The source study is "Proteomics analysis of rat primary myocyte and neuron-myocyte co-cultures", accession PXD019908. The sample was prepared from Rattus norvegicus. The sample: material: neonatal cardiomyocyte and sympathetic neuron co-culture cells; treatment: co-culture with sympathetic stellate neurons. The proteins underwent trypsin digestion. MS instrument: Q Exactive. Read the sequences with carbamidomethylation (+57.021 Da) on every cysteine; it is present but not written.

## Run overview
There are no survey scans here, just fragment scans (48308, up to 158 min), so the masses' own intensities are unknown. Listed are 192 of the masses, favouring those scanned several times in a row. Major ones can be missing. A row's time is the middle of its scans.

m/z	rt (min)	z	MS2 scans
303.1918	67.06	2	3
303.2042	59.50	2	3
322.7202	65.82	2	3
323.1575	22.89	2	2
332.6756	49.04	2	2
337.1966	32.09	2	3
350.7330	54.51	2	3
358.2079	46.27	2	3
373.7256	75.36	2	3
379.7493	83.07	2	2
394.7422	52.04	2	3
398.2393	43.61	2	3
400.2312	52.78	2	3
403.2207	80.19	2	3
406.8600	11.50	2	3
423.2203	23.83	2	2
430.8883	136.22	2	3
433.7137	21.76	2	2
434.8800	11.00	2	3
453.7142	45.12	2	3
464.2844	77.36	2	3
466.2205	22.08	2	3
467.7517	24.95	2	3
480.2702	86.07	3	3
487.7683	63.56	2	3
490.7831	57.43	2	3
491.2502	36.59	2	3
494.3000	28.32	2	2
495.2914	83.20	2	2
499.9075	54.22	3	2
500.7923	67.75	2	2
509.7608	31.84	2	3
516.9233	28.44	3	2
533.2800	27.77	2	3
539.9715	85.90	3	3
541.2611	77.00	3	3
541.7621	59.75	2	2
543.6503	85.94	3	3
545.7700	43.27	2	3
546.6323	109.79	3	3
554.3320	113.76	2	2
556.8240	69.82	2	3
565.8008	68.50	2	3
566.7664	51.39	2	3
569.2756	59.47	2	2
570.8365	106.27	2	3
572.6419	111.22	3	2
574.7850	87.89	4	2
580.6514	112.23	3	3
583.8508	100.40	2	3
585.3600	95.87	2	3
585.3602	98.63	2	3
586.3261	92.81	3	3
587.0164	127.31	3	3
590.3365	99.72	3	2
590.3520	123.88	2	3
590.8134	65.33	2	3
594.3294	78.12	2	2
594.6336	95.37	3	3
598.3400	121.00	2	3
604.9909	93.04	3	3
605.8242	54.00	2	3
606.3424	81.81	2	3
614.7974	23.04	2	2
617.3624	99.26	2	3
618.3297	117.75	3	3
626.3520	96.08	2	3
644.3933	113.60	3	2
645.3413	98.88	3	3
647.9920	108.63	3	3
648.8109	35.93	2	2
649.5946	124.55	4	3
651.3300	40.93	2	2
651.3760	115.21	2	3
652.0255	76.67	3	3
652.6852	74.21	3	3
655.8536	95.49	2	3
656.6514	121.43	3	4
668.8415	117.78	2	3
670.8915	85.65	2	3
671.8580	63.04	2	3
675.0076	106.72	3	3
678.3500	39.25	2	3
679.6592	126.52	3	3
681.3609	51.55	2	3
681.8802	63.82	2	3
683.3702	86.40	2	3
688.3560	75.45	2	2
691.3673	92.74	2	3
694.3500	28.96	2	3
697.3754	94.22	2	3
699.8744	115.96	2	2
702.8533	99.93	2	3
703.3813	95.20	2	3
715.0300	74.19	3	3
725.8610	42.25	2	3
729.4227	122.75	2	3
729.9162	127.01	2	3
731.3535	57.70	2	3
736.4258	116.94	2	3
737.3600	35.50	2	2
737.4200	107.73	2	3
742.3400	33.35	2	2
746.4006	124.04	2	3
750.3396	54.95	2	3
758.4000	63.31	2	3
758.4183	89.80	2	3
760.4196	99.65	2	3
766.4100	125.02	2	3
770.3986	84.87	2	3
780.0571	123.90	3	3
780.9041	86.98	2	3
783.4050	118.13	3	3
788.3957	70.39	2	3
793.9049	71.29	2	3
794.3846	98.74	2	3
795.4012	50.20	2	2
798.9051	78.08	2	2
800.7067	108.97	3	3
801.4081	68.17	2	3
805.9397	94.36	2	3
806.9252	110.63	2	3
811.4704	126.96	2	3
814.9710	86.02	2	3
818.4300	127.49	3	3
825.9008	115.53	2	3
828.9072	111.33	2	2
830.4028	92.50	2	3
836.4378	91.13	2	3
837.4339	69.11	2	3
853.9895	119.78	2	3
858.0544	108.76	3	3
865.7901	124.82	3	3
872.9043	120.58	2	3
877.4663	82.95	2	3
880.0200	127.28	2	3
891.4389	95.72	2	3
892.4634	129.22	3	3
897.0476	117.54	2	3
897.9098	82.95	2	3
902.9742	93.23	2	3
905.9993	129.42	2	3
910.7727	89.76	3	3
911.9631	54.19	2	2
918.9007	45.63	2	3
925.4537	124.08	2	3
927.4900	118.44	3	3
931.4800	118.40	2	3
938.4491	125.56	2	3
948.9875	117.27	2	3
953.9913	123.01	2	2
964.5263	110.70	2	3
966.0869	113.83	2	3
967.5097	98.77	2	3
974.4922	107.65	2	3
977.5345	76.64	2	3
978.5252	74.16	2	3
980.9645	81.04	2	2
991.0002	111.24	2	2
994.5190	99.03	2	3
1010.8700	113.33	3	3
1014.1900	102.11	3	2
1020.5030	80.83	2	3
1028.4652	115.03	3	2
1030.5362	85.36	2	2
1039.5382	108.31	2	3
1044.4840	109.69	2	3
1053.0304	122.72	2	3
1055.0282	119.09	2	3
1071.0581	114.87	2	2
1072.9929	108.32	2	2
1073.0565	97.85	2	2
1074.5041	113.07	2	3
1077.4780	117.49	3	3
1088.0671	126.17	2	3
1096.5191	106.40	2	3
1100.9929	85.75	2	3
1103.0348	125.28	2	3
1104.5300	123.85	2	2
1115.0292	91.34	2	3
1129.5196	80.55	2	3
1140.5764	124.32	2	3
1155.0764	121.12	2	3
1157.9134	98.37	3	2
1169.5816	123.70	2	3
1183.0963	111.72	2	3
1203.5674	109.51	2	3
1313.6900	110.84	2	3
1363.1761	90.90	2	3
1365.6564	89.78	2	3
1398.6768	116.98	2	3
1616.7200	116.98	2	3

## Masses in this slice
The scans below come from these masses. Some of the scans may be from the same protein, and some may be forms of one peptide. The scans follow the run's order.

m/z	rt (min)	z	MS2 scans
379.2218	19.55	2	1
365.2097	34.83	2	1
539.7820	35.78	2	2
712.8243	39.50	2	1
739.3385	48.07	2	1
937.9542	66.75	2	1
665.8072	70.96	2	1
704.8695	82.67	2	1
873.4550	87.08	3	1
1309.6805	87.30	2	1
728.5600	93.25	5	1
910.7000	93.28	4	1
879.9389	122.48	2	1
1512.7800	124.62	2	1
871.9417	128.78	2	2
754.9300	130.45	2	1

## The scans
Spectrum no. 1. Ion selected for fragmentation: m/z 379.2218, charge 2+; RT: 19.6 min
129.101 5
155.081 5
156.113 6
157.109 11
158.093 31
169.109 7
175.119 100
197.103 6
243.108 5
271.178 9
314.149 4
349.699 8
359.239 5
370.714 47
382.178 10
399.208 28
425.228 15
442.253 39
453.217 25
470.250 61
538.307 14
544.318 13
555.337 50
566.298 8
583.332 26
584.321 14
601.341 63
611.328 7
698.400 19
Assignments:
| m/z | ion |
|---|---|
| 175.119 | y1 +R |
| 359.239 | y3 +AL |
| 544.318 | y5 +GQ |
| 601.341 | y6 +G |
| 399.208 | b4 |
| 470.250 | b5 +A |
| 583.332 | b6 +L |
| 157.109 | y1-H2O |
| 158.093 | y1-NH3 |
| 271.178 | y2-NH3 |
| 584.321 | y6-NH3 |
| 197.103 | b2-NH3 |
| 382.178 | b4-NH3 |
| 453.217 | b5-NH3 |
| 566.298 | b6-NH3 |
| 442.253 | a5 |
| 555.337 | a6 |
| 370.714 | prec-NH3^2+ |
| 243.108 | internal GGQ |
Proposed peptide: RGGQALR (fairly high, 90%)

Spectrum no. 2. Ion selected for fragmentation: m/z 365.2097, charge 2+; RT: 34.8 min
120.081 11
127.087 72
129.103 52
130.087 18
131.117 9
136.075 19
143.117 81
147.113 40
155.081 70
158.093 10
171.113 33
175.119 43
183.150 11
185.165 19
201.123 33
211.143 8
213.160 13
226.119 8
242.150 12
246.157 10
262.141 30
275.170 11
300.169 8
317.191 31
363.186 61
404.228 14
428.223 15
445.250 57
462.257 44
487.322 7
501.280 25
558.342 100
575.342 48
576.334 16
Assignments:
| m/z | ion |
|---|---|
| 147.113 | y1 +K |
| 262.141 | y2 +D |
| 363.186 | y3 +T |
| 462.257 | y4 +V |
| 575.342 | y5 +L |
| 155.081 | b2 +GP |
| 129.103 | y1-H2O |
| 130.087 | y1-NH3 |
| 127.087 | a2 |
Proposed peptide: GPLVTDK (high, 99%)

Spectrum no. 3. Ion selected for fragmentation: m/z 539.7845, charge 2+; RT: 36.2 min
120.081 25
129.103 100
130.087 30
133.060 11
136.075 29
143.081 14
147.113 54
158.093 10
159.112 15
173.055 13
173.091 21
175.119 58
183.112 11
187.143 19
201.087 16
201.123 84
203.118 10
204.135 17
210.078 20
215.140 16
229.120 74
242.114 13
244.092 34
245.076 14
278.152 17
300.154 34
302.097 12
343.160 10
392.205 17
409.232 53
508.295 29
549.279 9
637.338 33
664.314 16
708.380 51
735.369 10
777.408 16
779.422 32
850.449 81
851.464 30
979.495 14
Assignments:
| m/z | ion |
|---|---|
| 175.119 | y1 +R |
| 409.232 | y3 +PH |
| 508.295 | y4 +V |
| 637.338 | y5 +E |
| 708.380 | y6 +A |
| 779.422 | y7 +A |
| 850.449 | y8 +A |
| 979.495 | y9 +E |
| 229.120 | b2 +VE |
| 300.154 | b3 +A |
| 158.093 | y1-NH3 |
| 392.205 | y3-NH3 |
| 201.123 | a2 |
| 143.081 | internal AA |
| 173.091 | internal EA-CO |
| 201.087 | internal EA |
| 343.160 | internal EAAA |
Proposed peptide: VEAAAEVPHR (high, 99%)

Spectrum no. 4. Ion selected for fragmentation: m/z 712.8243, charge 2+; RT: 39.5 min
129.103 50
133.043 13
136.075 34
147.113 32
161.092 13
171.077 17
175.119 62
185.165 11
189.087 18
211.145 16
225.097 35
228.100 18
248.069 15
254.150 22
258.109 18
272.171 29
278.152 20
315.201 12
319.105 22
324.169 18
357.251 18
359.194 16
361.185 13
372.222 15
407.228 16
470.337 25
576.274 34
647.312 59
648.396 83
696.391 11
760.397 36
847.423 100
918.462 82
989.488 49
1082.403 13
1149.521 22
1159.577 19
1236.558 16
Assignments:
| m/z | ion |
|---|---|
| 175.119 | y1 +R |
| 361.185 | y3 +GE |
| 576.274 | y5 +SQ |
| 647.312 | y6 +A |
| 760.397 | y7 +L |
| 847.423 | y8 +S |
| 918.462 | y9 +A |
| 989.488 | y10 +A |
| 1149.521 | y11 +C |
| 1236.558 | y12 +S |
| 189.087 | b2 +ST |
| 171.077 | b2-H2O |
| 258.109 | b3-H2O |
| 161.092 | a2 |
| 248.069 | internal SC |
| 319.105 | internal SCA |
| 359.194 | internal SLAS |
| 133.043 | C(cam) immonium |
Proposed peptide: STSCAASLASQGER (high, 99%)

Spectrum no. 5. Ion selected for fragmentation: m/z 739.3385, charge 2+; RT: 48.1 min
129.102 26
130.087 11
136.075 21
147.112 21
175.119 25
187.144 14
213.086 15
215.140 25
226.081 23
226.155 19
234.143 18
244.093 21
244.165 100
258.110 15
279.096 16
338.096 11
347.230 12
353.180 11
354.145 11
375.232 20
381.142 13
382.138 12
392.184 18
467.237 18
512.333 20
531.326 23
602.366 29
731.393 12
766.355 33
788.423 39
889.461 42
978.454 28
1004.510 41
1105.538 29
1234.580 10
Assignments:
| m/z | ion |
|---|---|
| 175.119 | y1 +R |
| 375.232 | y3 +SL |
| 531.326 | y5 +GV |
| 602.366 | y6 +A |
| 731.393 | y7 +E |
| 788.423 | y8 +G |
| 889.461 | y9 +T |
| 1004.510 | y10 +D |
| 1105.538 | y11 +T |
| 1234.580 | y12 +E |
| 244.093 | b2 +EN |
| 226.081 | b2-H2O |
| 258.110 | internal GEA |
Proposed peptide: ENETDTGEAGVSLR (high, 99%)

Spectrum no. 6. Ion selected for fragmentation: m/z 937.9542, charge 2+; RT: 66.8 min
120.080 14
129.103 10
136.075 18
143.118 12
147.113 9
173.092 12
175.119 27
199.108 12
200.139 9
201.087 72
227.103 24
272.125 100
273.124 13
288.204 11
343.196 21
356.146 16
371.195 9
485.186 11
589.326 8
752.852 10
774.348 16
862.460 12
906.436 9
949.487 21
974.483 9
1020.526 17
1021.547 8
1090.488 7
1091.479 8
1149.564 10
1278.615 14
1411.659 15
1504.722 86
Assignments:
| m/z | ion |
|---|---|
| 175.119 | y1 +R |
| 589.326 | y5 |
| 862.460 | y8 +SSV |
| 949.487 | y9 +S |
| 1020.526 | y10 +A |
| 1149.564 | y11 +E |
| 1278.615 | y12 +E |
| 1504.722 | y14 +PE |
| 752.852 | y14^2+ |
| 201.087 | b2 +AE |
| 272.125 | b3 +A |
| 371.195 | b4 +V |
| 173.092 | a2 |
| 343.196 | a4 |
| 199.108 | internal PE-CO |
| 227.103 | internal PE |
| 356.146 | internal PEE |
| 485.186 | internal PEEE |
Proposed peptide: AEAVPEEEASSSVATLER (high, 99%)

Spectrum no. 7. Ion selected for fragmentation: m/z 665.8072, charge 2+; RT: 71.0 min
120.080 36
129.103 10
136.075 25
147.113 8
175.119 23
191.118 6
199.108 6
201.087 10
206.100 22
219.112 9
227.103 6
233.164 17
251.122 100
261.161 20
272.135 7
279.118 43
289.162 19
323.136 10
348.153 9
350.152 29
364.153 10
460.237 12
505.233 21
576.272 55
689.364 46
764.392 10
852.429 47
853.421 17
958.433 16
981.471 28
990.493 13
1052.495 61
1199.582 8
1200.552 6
Assignments:
| m/z | ion |
|---|---|
| 175.119 | y1 +R |
| 289.162 | y2 +N |
| 505.233 | y4 +SE |
| 576.272 | y5 +A |
| 689.364 | y6 +L |
| 852.429 | y7 +Y |
| 981.471 | y8 +E |
| 1052.495 | y9 +A |
| 1199.582 | y10 +F |
| 279.118 | b2 +MF |
| 350.152 | b3 +A |
| 272.135 | y2-NH3 |
| 251.122 | a2 |
| 191.118 | internal FA-CO |
| 201.087 | internal AE |
| 219.112 | internal FA |
| 364.153 | internal AEY |
| 120.080 | F immonium |
| 136.075 | Y immonium |
Proposed peptide: MFAEYLASENR (high, 99%)

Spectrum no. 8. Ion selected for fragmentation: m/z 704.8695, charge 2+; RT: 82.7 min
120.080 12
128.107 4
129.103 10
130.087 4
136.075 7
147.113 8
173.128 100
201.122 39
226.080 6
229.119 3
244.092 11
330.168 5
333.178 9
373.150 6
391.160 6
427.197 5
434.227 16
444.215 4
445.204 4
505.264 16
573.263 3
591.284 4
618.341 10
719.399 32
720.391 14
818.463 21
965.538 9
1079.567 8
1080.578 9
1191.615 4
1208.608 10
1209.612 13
Assignments:
| m/z | ion |
|---|---|
| 147.113 | y1 +K |
| 333.178 | y3 +GE |
| 434.227 | y4 +T |
| 505.264 | y5 +A |
| 618.341 | y6 +L |
| 719.399 | y7 +T |
| 818.463 | y8 +V |
| 965.538 | y9 +F |
| 1079.567 | y10 +N |
| 1208.608 | y11 +E |
| 201.122 | b2 +TV |
| 330.168 | b3 +E |
| 444.215 | b4 +N |
| 591.284 | b5 +F |
| 129.103 | y1-H2O |
| 130.087 | y1-NH3 |
| 573.263 | b5-H2O |
| 173.128 | a2 |
| 229.119 | internal VE |
| 244.092 | internal EN |
| 373.150 | internal ENF-H2O |
| 391.160 | internal ENF |
| 120.080 | F immonium |
| 1080.578 | y10 isotope |
| 1209.612 | y11 isotope |
Proposed peptide: TVENFVTLATGEK (high, 99%)

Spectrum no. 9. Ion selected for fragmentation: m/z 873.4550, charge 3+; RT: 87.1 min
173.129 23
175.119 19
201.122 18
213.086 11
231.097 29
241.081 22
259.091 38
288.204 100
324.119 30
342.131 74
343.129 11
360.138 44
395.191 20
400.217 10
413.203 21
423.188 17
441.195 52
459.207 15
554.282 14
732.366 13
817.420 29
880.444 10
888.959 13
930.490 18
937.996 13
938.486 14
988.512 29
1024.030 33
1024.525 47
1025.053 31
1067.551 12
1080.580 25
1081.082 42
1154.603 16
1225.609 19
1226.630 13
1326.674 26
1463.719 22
Assignments:
| m/z | ion |
|---|---|
| 175.119 | y1 +R |
| 288.204 | y2 +L |
| 817.420 | y7 |
| 930.490 | y8 +L |
| 1067.551 | y9 +H |
| 1154.603 | y10 +S |
| 1225.609 | y11 +A |
| 1326.674 | y12 +T |
| 1463.719 | y13 +H |
| 732.366 | y13^2+ |
| 937.996 | y17^2+ |
| 988.512 | y18^2+ +T |
| 1024.030 | y19^2+ +A |
| 1080.580 | y20^2+ +L |
| 259.091 | b2 +EE |
| 360.138 | b3 +T |
| 459.207 | b4 +V |
| 241.081 | b2-H2O |
| 342.131 | b3-H2O |
| 441.195 | b4-H2O |
| 554.282 | b5-H2O |
| 1024.525 | b10-H2O |
| 231.097 | a2 |
| 173.129 | internal TV-CO |
| 201.122 | internal TV |
| 400.217 | internal ATVQ |
| 1081.082 | y20^2+ isotope |
Proposed peptide: EETVLATVQALHTASHLSQQADLR (high, 99%)

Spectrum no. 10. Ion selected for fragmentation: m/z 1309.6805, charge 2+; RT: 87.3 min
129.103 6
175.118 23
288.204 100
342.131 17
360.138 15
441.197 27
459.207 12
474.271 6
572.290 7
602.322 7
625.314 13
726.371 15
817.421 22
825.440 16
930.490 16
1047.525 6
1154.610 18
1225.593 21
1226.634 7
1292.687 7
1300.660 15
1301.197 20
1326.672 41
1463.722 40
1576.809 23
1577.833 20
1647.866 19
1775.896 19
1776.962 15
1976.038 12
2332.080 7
The same neutral mass as scan 9, in a different charge state and at about the same time. Recurring here: scan 9's b4, y1, y2, y7, y8, y10, y12 and y13.
Assignments:
| m/z | ion |
|---|---|
| 175.118 | y1 +R |
| 288.204 | y2 +L |
| 474.271 | y4 +AD |
| 602.322 | y5 +Q |
| 817.421 | y7 +SQ |
| 930.490 | y8 +L |
| 1154.610 | y10 +SH |
| 1326.672 | y12 +TA |
| 1463.722 | y13 +H |
| 1576.809 | y14 +L |
| 1647.866 | y15 +A |
| 1775.896 | y16 +Q |
| 1976.038 | y18 +TV |
| 360.138 | b3 +EET |
| 459.207 | b4 +V |
| 572.290 | b5 +L |
| 1292.687 | b12 |
| 342.131 | b3-H2O |
| 441.197 | b4-H2O |
| 625.314 | b6-H2O |
| 726.371 | b7-H2O |
| 825.440 | b8-H2O |
| 1300.660 | prec-H2O^2+ |
Proposed peptide: EETVLATVQALHTASHLSQQADLR (high, 99%)

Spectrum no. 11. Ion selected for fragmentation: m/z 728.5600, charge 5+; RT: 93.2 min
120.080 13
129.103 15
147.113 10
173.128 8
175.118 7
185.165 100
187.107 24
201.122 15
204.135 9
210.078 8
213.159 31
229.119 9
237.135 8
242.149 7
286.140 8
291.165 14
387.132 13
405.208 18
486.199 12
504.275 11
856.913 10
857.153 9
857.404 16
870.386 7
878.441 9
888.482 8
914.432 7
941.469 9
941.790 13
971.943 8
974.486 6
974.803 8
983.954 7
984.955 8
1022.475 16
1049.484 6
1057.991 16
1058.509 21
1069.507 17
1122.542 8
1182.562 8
Assignments:
| m/z | ion |
|---|---|
| 147.113 | y1 +K |
| 204.135 | y2 +G |
| 291.165 | y3 +S |
| 405.208 | y4 +N |
| 504.275 | y5 +V |
| 878.441 | y8 +CTI |
| 856.913 | y15^2+ |
| 914.432 | y16^2+ +D |
| 971.943 | y17^2+ +D |
| 1022.475 | y18^2+ +T |
| 1057.991 | y19^2+ +A |
| 974.486 | y26^3+ |
| 213.159 | b2 +VL |
| 129.103 | y1-H2O |
| 187.107 | y2-NH3 |
| 1049.484 | y19-NH3^2+ |
| 185.165 | a2 |
| 173.128 | internal TV-CO |
| 201.122 | internal TV |
| 229.119 | internal LD |
| 237.135 | internal VH |
| 242.149 | internal LQ |
| 286.140 | internal LDG |
Proposed peptide: VLDGMTVVHSIELQATDDHDRPLTDCTIVNSGK picked at isotope +2 (fairly high, 90%)

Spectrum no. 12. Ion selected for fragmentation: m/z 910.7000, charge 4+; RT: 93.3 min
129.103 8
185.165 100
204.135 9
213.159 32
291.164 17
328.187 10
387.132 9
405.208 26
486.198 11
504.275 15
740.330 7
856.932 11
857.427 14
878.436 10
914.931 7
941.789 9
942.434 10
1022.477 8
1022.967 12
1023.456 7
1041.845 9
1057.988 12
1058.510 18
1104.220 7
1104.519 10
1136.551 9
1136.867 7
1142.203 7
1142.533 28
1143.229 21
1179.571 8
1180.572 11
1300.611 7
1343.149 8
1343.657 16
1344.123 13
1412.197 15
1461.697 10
Assignments:
| m/z | ion |
|---|---|
| 204.135 | y2 +GK |
| 291.164 | y3 +S |
| 405.208 | y4 +N |
| 504.275 | y5 +V |
| 878.436 | y8 +CTI |
| 856.932 | y15^2+ |
| 1022.477 | y18^2+ +TDD |
| 1057.988 | y19^2+ +A |
| 1343.149 | y24^2+ |
| 1142.203 | y31^3+ |
| 213.159 | b2 +VL |
| 328.187 | b3 +D |
| 129.103 | y1-H2O |
| 1022.967 | b19-NH3^2+ |
| 185.165 | a2 |
| 857.427 | y15^2+ isotope |
| 1142.533 | y31^3+ isotope |
| 1343.657 | y24^2+ isotope |
Proposed peptide: VLDGMTVVHSIELQATDDHDRPLTDCTIVNSGK picked at isotope +3 (fairly high, 85%)

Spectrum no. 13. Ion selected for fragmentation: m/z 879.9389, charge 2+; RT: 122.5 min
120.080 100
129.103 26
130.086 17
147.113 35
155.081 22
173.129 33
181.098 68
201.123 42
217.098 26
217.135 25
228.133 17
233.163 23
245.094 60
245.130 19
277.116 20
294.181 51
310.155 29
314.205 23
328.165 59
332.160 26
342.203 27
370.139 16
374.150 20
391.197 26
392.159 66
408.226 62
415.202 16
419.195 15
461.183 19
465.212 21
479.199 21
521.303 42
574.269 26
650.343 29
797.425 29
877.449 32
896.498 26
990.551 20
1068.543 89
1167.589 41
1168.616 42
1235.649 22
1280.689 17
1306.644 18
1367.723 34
Assignments:
| m/z | ion |
|---|---|
| 147.113 | y1 +K |
| 294.181 | y2 +F |
| 408.226 | y3 +N |
| 521.303 | y4 +L |
| 650.343 | y5 +E |
| 797.425 | y6 +F |
| 896.498 | y7 +V |
| 1068.543 | y9 +GD |
| 1167.589 | y10 +V |
| 1280.689 | y11 +L |
| 1367.723 | y12 +S |
| 245.094 | b2 +M(+15.99)P |
| 392.159 | b3 +F |
| 479.199 | b4 +S |
| 129.103 | y1-H2O |
| 130.086 | y1-NH3 |
| 391.197 | y3-NH3 |
| 181.098 | b2-CH4SO |
| 328.165 | b3-CH4SO |
| 374.150 | b3-H2O |
| 461.183 | b4-H2O |
| 574.269 | b5-H2O |
| 217.098 | a2 |
| 173.129 | internal SL-CO |
| 201.123 | internal SL |
| 217.135 | internal PF-CO |
| 228.133 | internal LN |
| 245.130 | internal PF |
| 332.160 | internal PFS |
| 419.195 | internal GDVF |
| 120.080 | F immonium |
Proposed peptide: M(+15.99)PFSLVGDVFELNFK (high, 99%)

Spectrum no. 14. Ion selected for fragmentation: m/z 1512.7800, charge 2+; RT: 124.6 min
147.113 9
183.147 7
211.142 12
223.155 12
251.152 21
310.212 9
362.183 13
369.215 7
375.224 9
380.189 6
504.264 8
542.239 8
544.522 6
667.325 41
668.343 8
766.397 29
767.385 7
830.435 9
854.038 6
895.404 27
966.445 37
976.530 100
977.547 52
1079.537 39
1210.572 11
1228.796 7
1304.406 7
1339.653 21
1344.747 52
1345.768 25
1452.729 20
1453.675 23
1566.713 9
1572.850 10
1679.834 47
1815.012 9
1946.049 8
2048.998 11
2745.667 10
Assignments:
| m/z | ion |
|---|---|
| 147.113 | y1 +K |
| 375.224 | y3 +LD |
| 504.264 | y4 +E |
| 667.325 | y5 +Y |
| 766.397 | y6 +V |
| 976.530 | y8 +PI |
| 1344.747 | y12 |
| 251.152 | b2 +HL |
| 380.189 | b3 +E |
| 895.404 | b8 |
| 966.445 | b9 +A |
| 1079.537 | b10 +I |
| 1210.572 | b11 +M |
| 1452.729 | b13 +EL |
| 1679.834 | b15 +NL |
| 362.183 | b3-H2O |
| 223.155 | a2 |
| 183.147 | internal LP-CO |
| 211.142 | internal LP |
| 310.212 | internal PIV |
| 369.215 | internal LPTG |
Proposed peptide: HLEGLSEEAIMELNLPTGIPIVYELDK picked at isotope +1 (fairly high, 85%); or HLEGLSEEAIMELN(+0.98)LPTGIPIVYELDK (very low, 5%)
A deamidated peptide is hard to tell from a heavier isotope of the unmodified one.

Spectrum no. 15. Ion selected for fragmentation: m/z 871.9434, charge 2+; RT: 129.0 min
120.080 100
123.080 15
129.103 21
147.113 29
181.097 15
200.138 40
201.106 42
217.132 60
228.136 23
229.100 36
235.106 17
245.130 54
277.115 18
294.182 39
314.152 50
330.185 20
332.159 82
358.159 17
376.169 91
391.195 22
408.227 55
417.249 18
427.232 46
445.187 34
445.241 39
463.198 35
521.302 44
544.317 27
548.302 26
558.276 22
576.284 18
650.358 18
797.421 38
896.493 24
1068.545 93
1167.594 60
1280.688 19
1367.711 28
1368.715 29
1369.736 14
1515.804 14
Relative to scan 13, this peptide measures about 15.99 Da lighter. Shared peaks include scan 13's y4, y5, y6, y7, y9, y10, y11 and y12. Moved by the same mass: scan 13's b2 to 229.100, b3 to 376.169, b4 to 463.198.
Assignments:
| m/z | ion |
|---|---|
| 147.113 | y1 +K |
| 294.182 | y2 +F |
| 408.227 | y3 +N |
| 521.302 | y4 +L |
| 650.358 | y5 +E |
| 797.421 | y6 +F |
| 896.493 | y7 +V |
| 1068.545 | y9 +GD |
| 1167.594 | y10 +V |
| 1280.688 | y11 +L |
| 1367.711 | y12 +S |
| 229.100 | b2 +MP |
| 376.169 | b3 +F |
| 463.198 | b4 +S |
| 576.284 | b5 +L |
| 129.103 | y1-H2O |
| 391.195 | y3-NH3 |
| 358.159 | b3-H2O |
| 445.187 | b4-H2O |
| 558.276 | b5-H2O |
| 201.106 | a2 |
| 200.138 | internal LN-CO |
| 217.132 | internal PF-CO |
| 228.136 | internal LN |
| 235.106 | internal FS |
| 245.130 | internal PF |
| 314.152 | internal PFS-H2O |
| 332.159 | internal PFS |
| 544.317 | internal PFSLV |
| 120.080 | F immonium |
| 1368.715 | y12 isotope |
Proposed peptide: MPFSLVGDVFELNFK (high, 99%)

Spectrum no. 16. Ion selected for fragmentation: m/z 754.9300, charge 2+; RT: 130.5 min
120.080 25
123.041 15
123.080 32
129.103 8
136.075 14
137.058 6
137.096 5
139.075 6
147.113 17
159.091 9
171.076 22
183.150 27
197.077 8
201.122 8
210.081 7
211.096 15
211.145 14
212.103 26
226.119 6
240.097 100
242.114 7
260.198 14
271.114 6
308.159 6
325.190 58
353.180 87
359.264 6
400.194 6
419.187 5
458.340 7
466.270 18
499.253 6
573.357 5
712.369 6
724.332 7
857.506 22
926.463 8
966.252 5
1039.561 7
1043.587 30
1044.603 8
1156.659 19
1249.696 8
Assignments:
| m/z | ion |
|---|---|
| 147.113 | y1 +K |
| 260.198 | y2 +I |
| 359.264 | y3 +V |
| 458.340 | y4 +V |
| 573.357 | y5 +D |
| 857.506 | y8 +NVA |
| 1043.587 | y9 +W |
| 1156.659 | y10 +L |
| 240.097 | b2 +(+27.99)-NP |
| 353.180 | b3 +I |
| 466.270 | b4 +L |
| 129.103 | y1-H2O |
| 212.103 | a2 |
| 325.190 | a3 |
| 183.150 | internal PI-CO |
| 211.145 | internal PI |
| 400.194 | internal WNV |
| 159.091 | W immonium |
Proposed peptide: (+27.99)-NPILWNVADVVIK (fairly high, 90%)

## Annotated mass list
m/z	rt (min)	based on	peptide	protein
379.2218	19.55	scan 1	RGGQALR	Pgam1
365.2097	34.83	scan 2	GPLVTDK	Ppic
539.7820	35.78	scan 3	VEAAAEVPHR	Cep170
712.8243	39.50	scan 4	STSCAASLASQGER	Cep170
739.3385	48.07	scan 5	ENETDTGEAGVSLR	Cep170
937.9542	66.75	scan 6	AEAVPEEEASSSVATLER	Ppp1r9b
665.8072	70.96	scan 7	MFAEYLASENR	Cope
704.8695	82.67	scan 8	TVENFVTLATGEK	Ppic
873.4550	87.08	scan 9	EETVLATVQALHTASHLSQQADLR	Rpn2
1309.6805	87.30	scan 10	EETVLATVQALHTASHLSQQADLR	Rpn2
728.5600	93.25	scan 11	VLDGMTVVHSIELQATDDHDRPLTDCTIVNSGK picked at isotope +2	Ppic
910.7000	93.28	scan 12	VLDGMTVVHSIELQATDDHDRPLTDCTIVNSGK picked at isotope +3	Ppic
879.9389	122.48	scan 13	M(+15.99)PFSLVGDVFELNFK	Rpn2
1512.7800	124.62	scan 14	HLEGLSEEAIMELNLPTGIPIVYELDK picked at isotope +1	Pgam1
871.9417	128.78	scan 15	MPFSLVGDVFELNFK	Rpn2
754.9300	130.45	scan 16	(+27.99)-NPILWNVADVVIK	Rpn2

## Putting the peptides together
- Scans 1 and 14: 2 peptides of Phosphoglycerate mutase 1 (Pgam1, P25113). These scans cover residues 40-46 and 196-222 of its 254 residues.
- Scans 2, 8, 11 and 12: 3 peptides of Peptidyl-prolyl cis-trans isomerase (Ppic, A0A8I5ZN96). These scans cover residues 33-39, 66-78 and 166-198 of its 212 residues.
- Scans 3, 4 and 5: 3 peptides of Centrosomal protein 170 (Cep170, A0A0G2K315). These scans cover residues 143-152 and 670-697 of its 1650 residues.
- Scans 9, 10, 13, 15 and 16: 3 peptides of Dolichyl-diphosphooligosaccharide--protein glycosyltransferase subunit 2 (Rpn2, P25235). These scans cover residues 155-178, 323-337 and 492-504 of its 631 residues.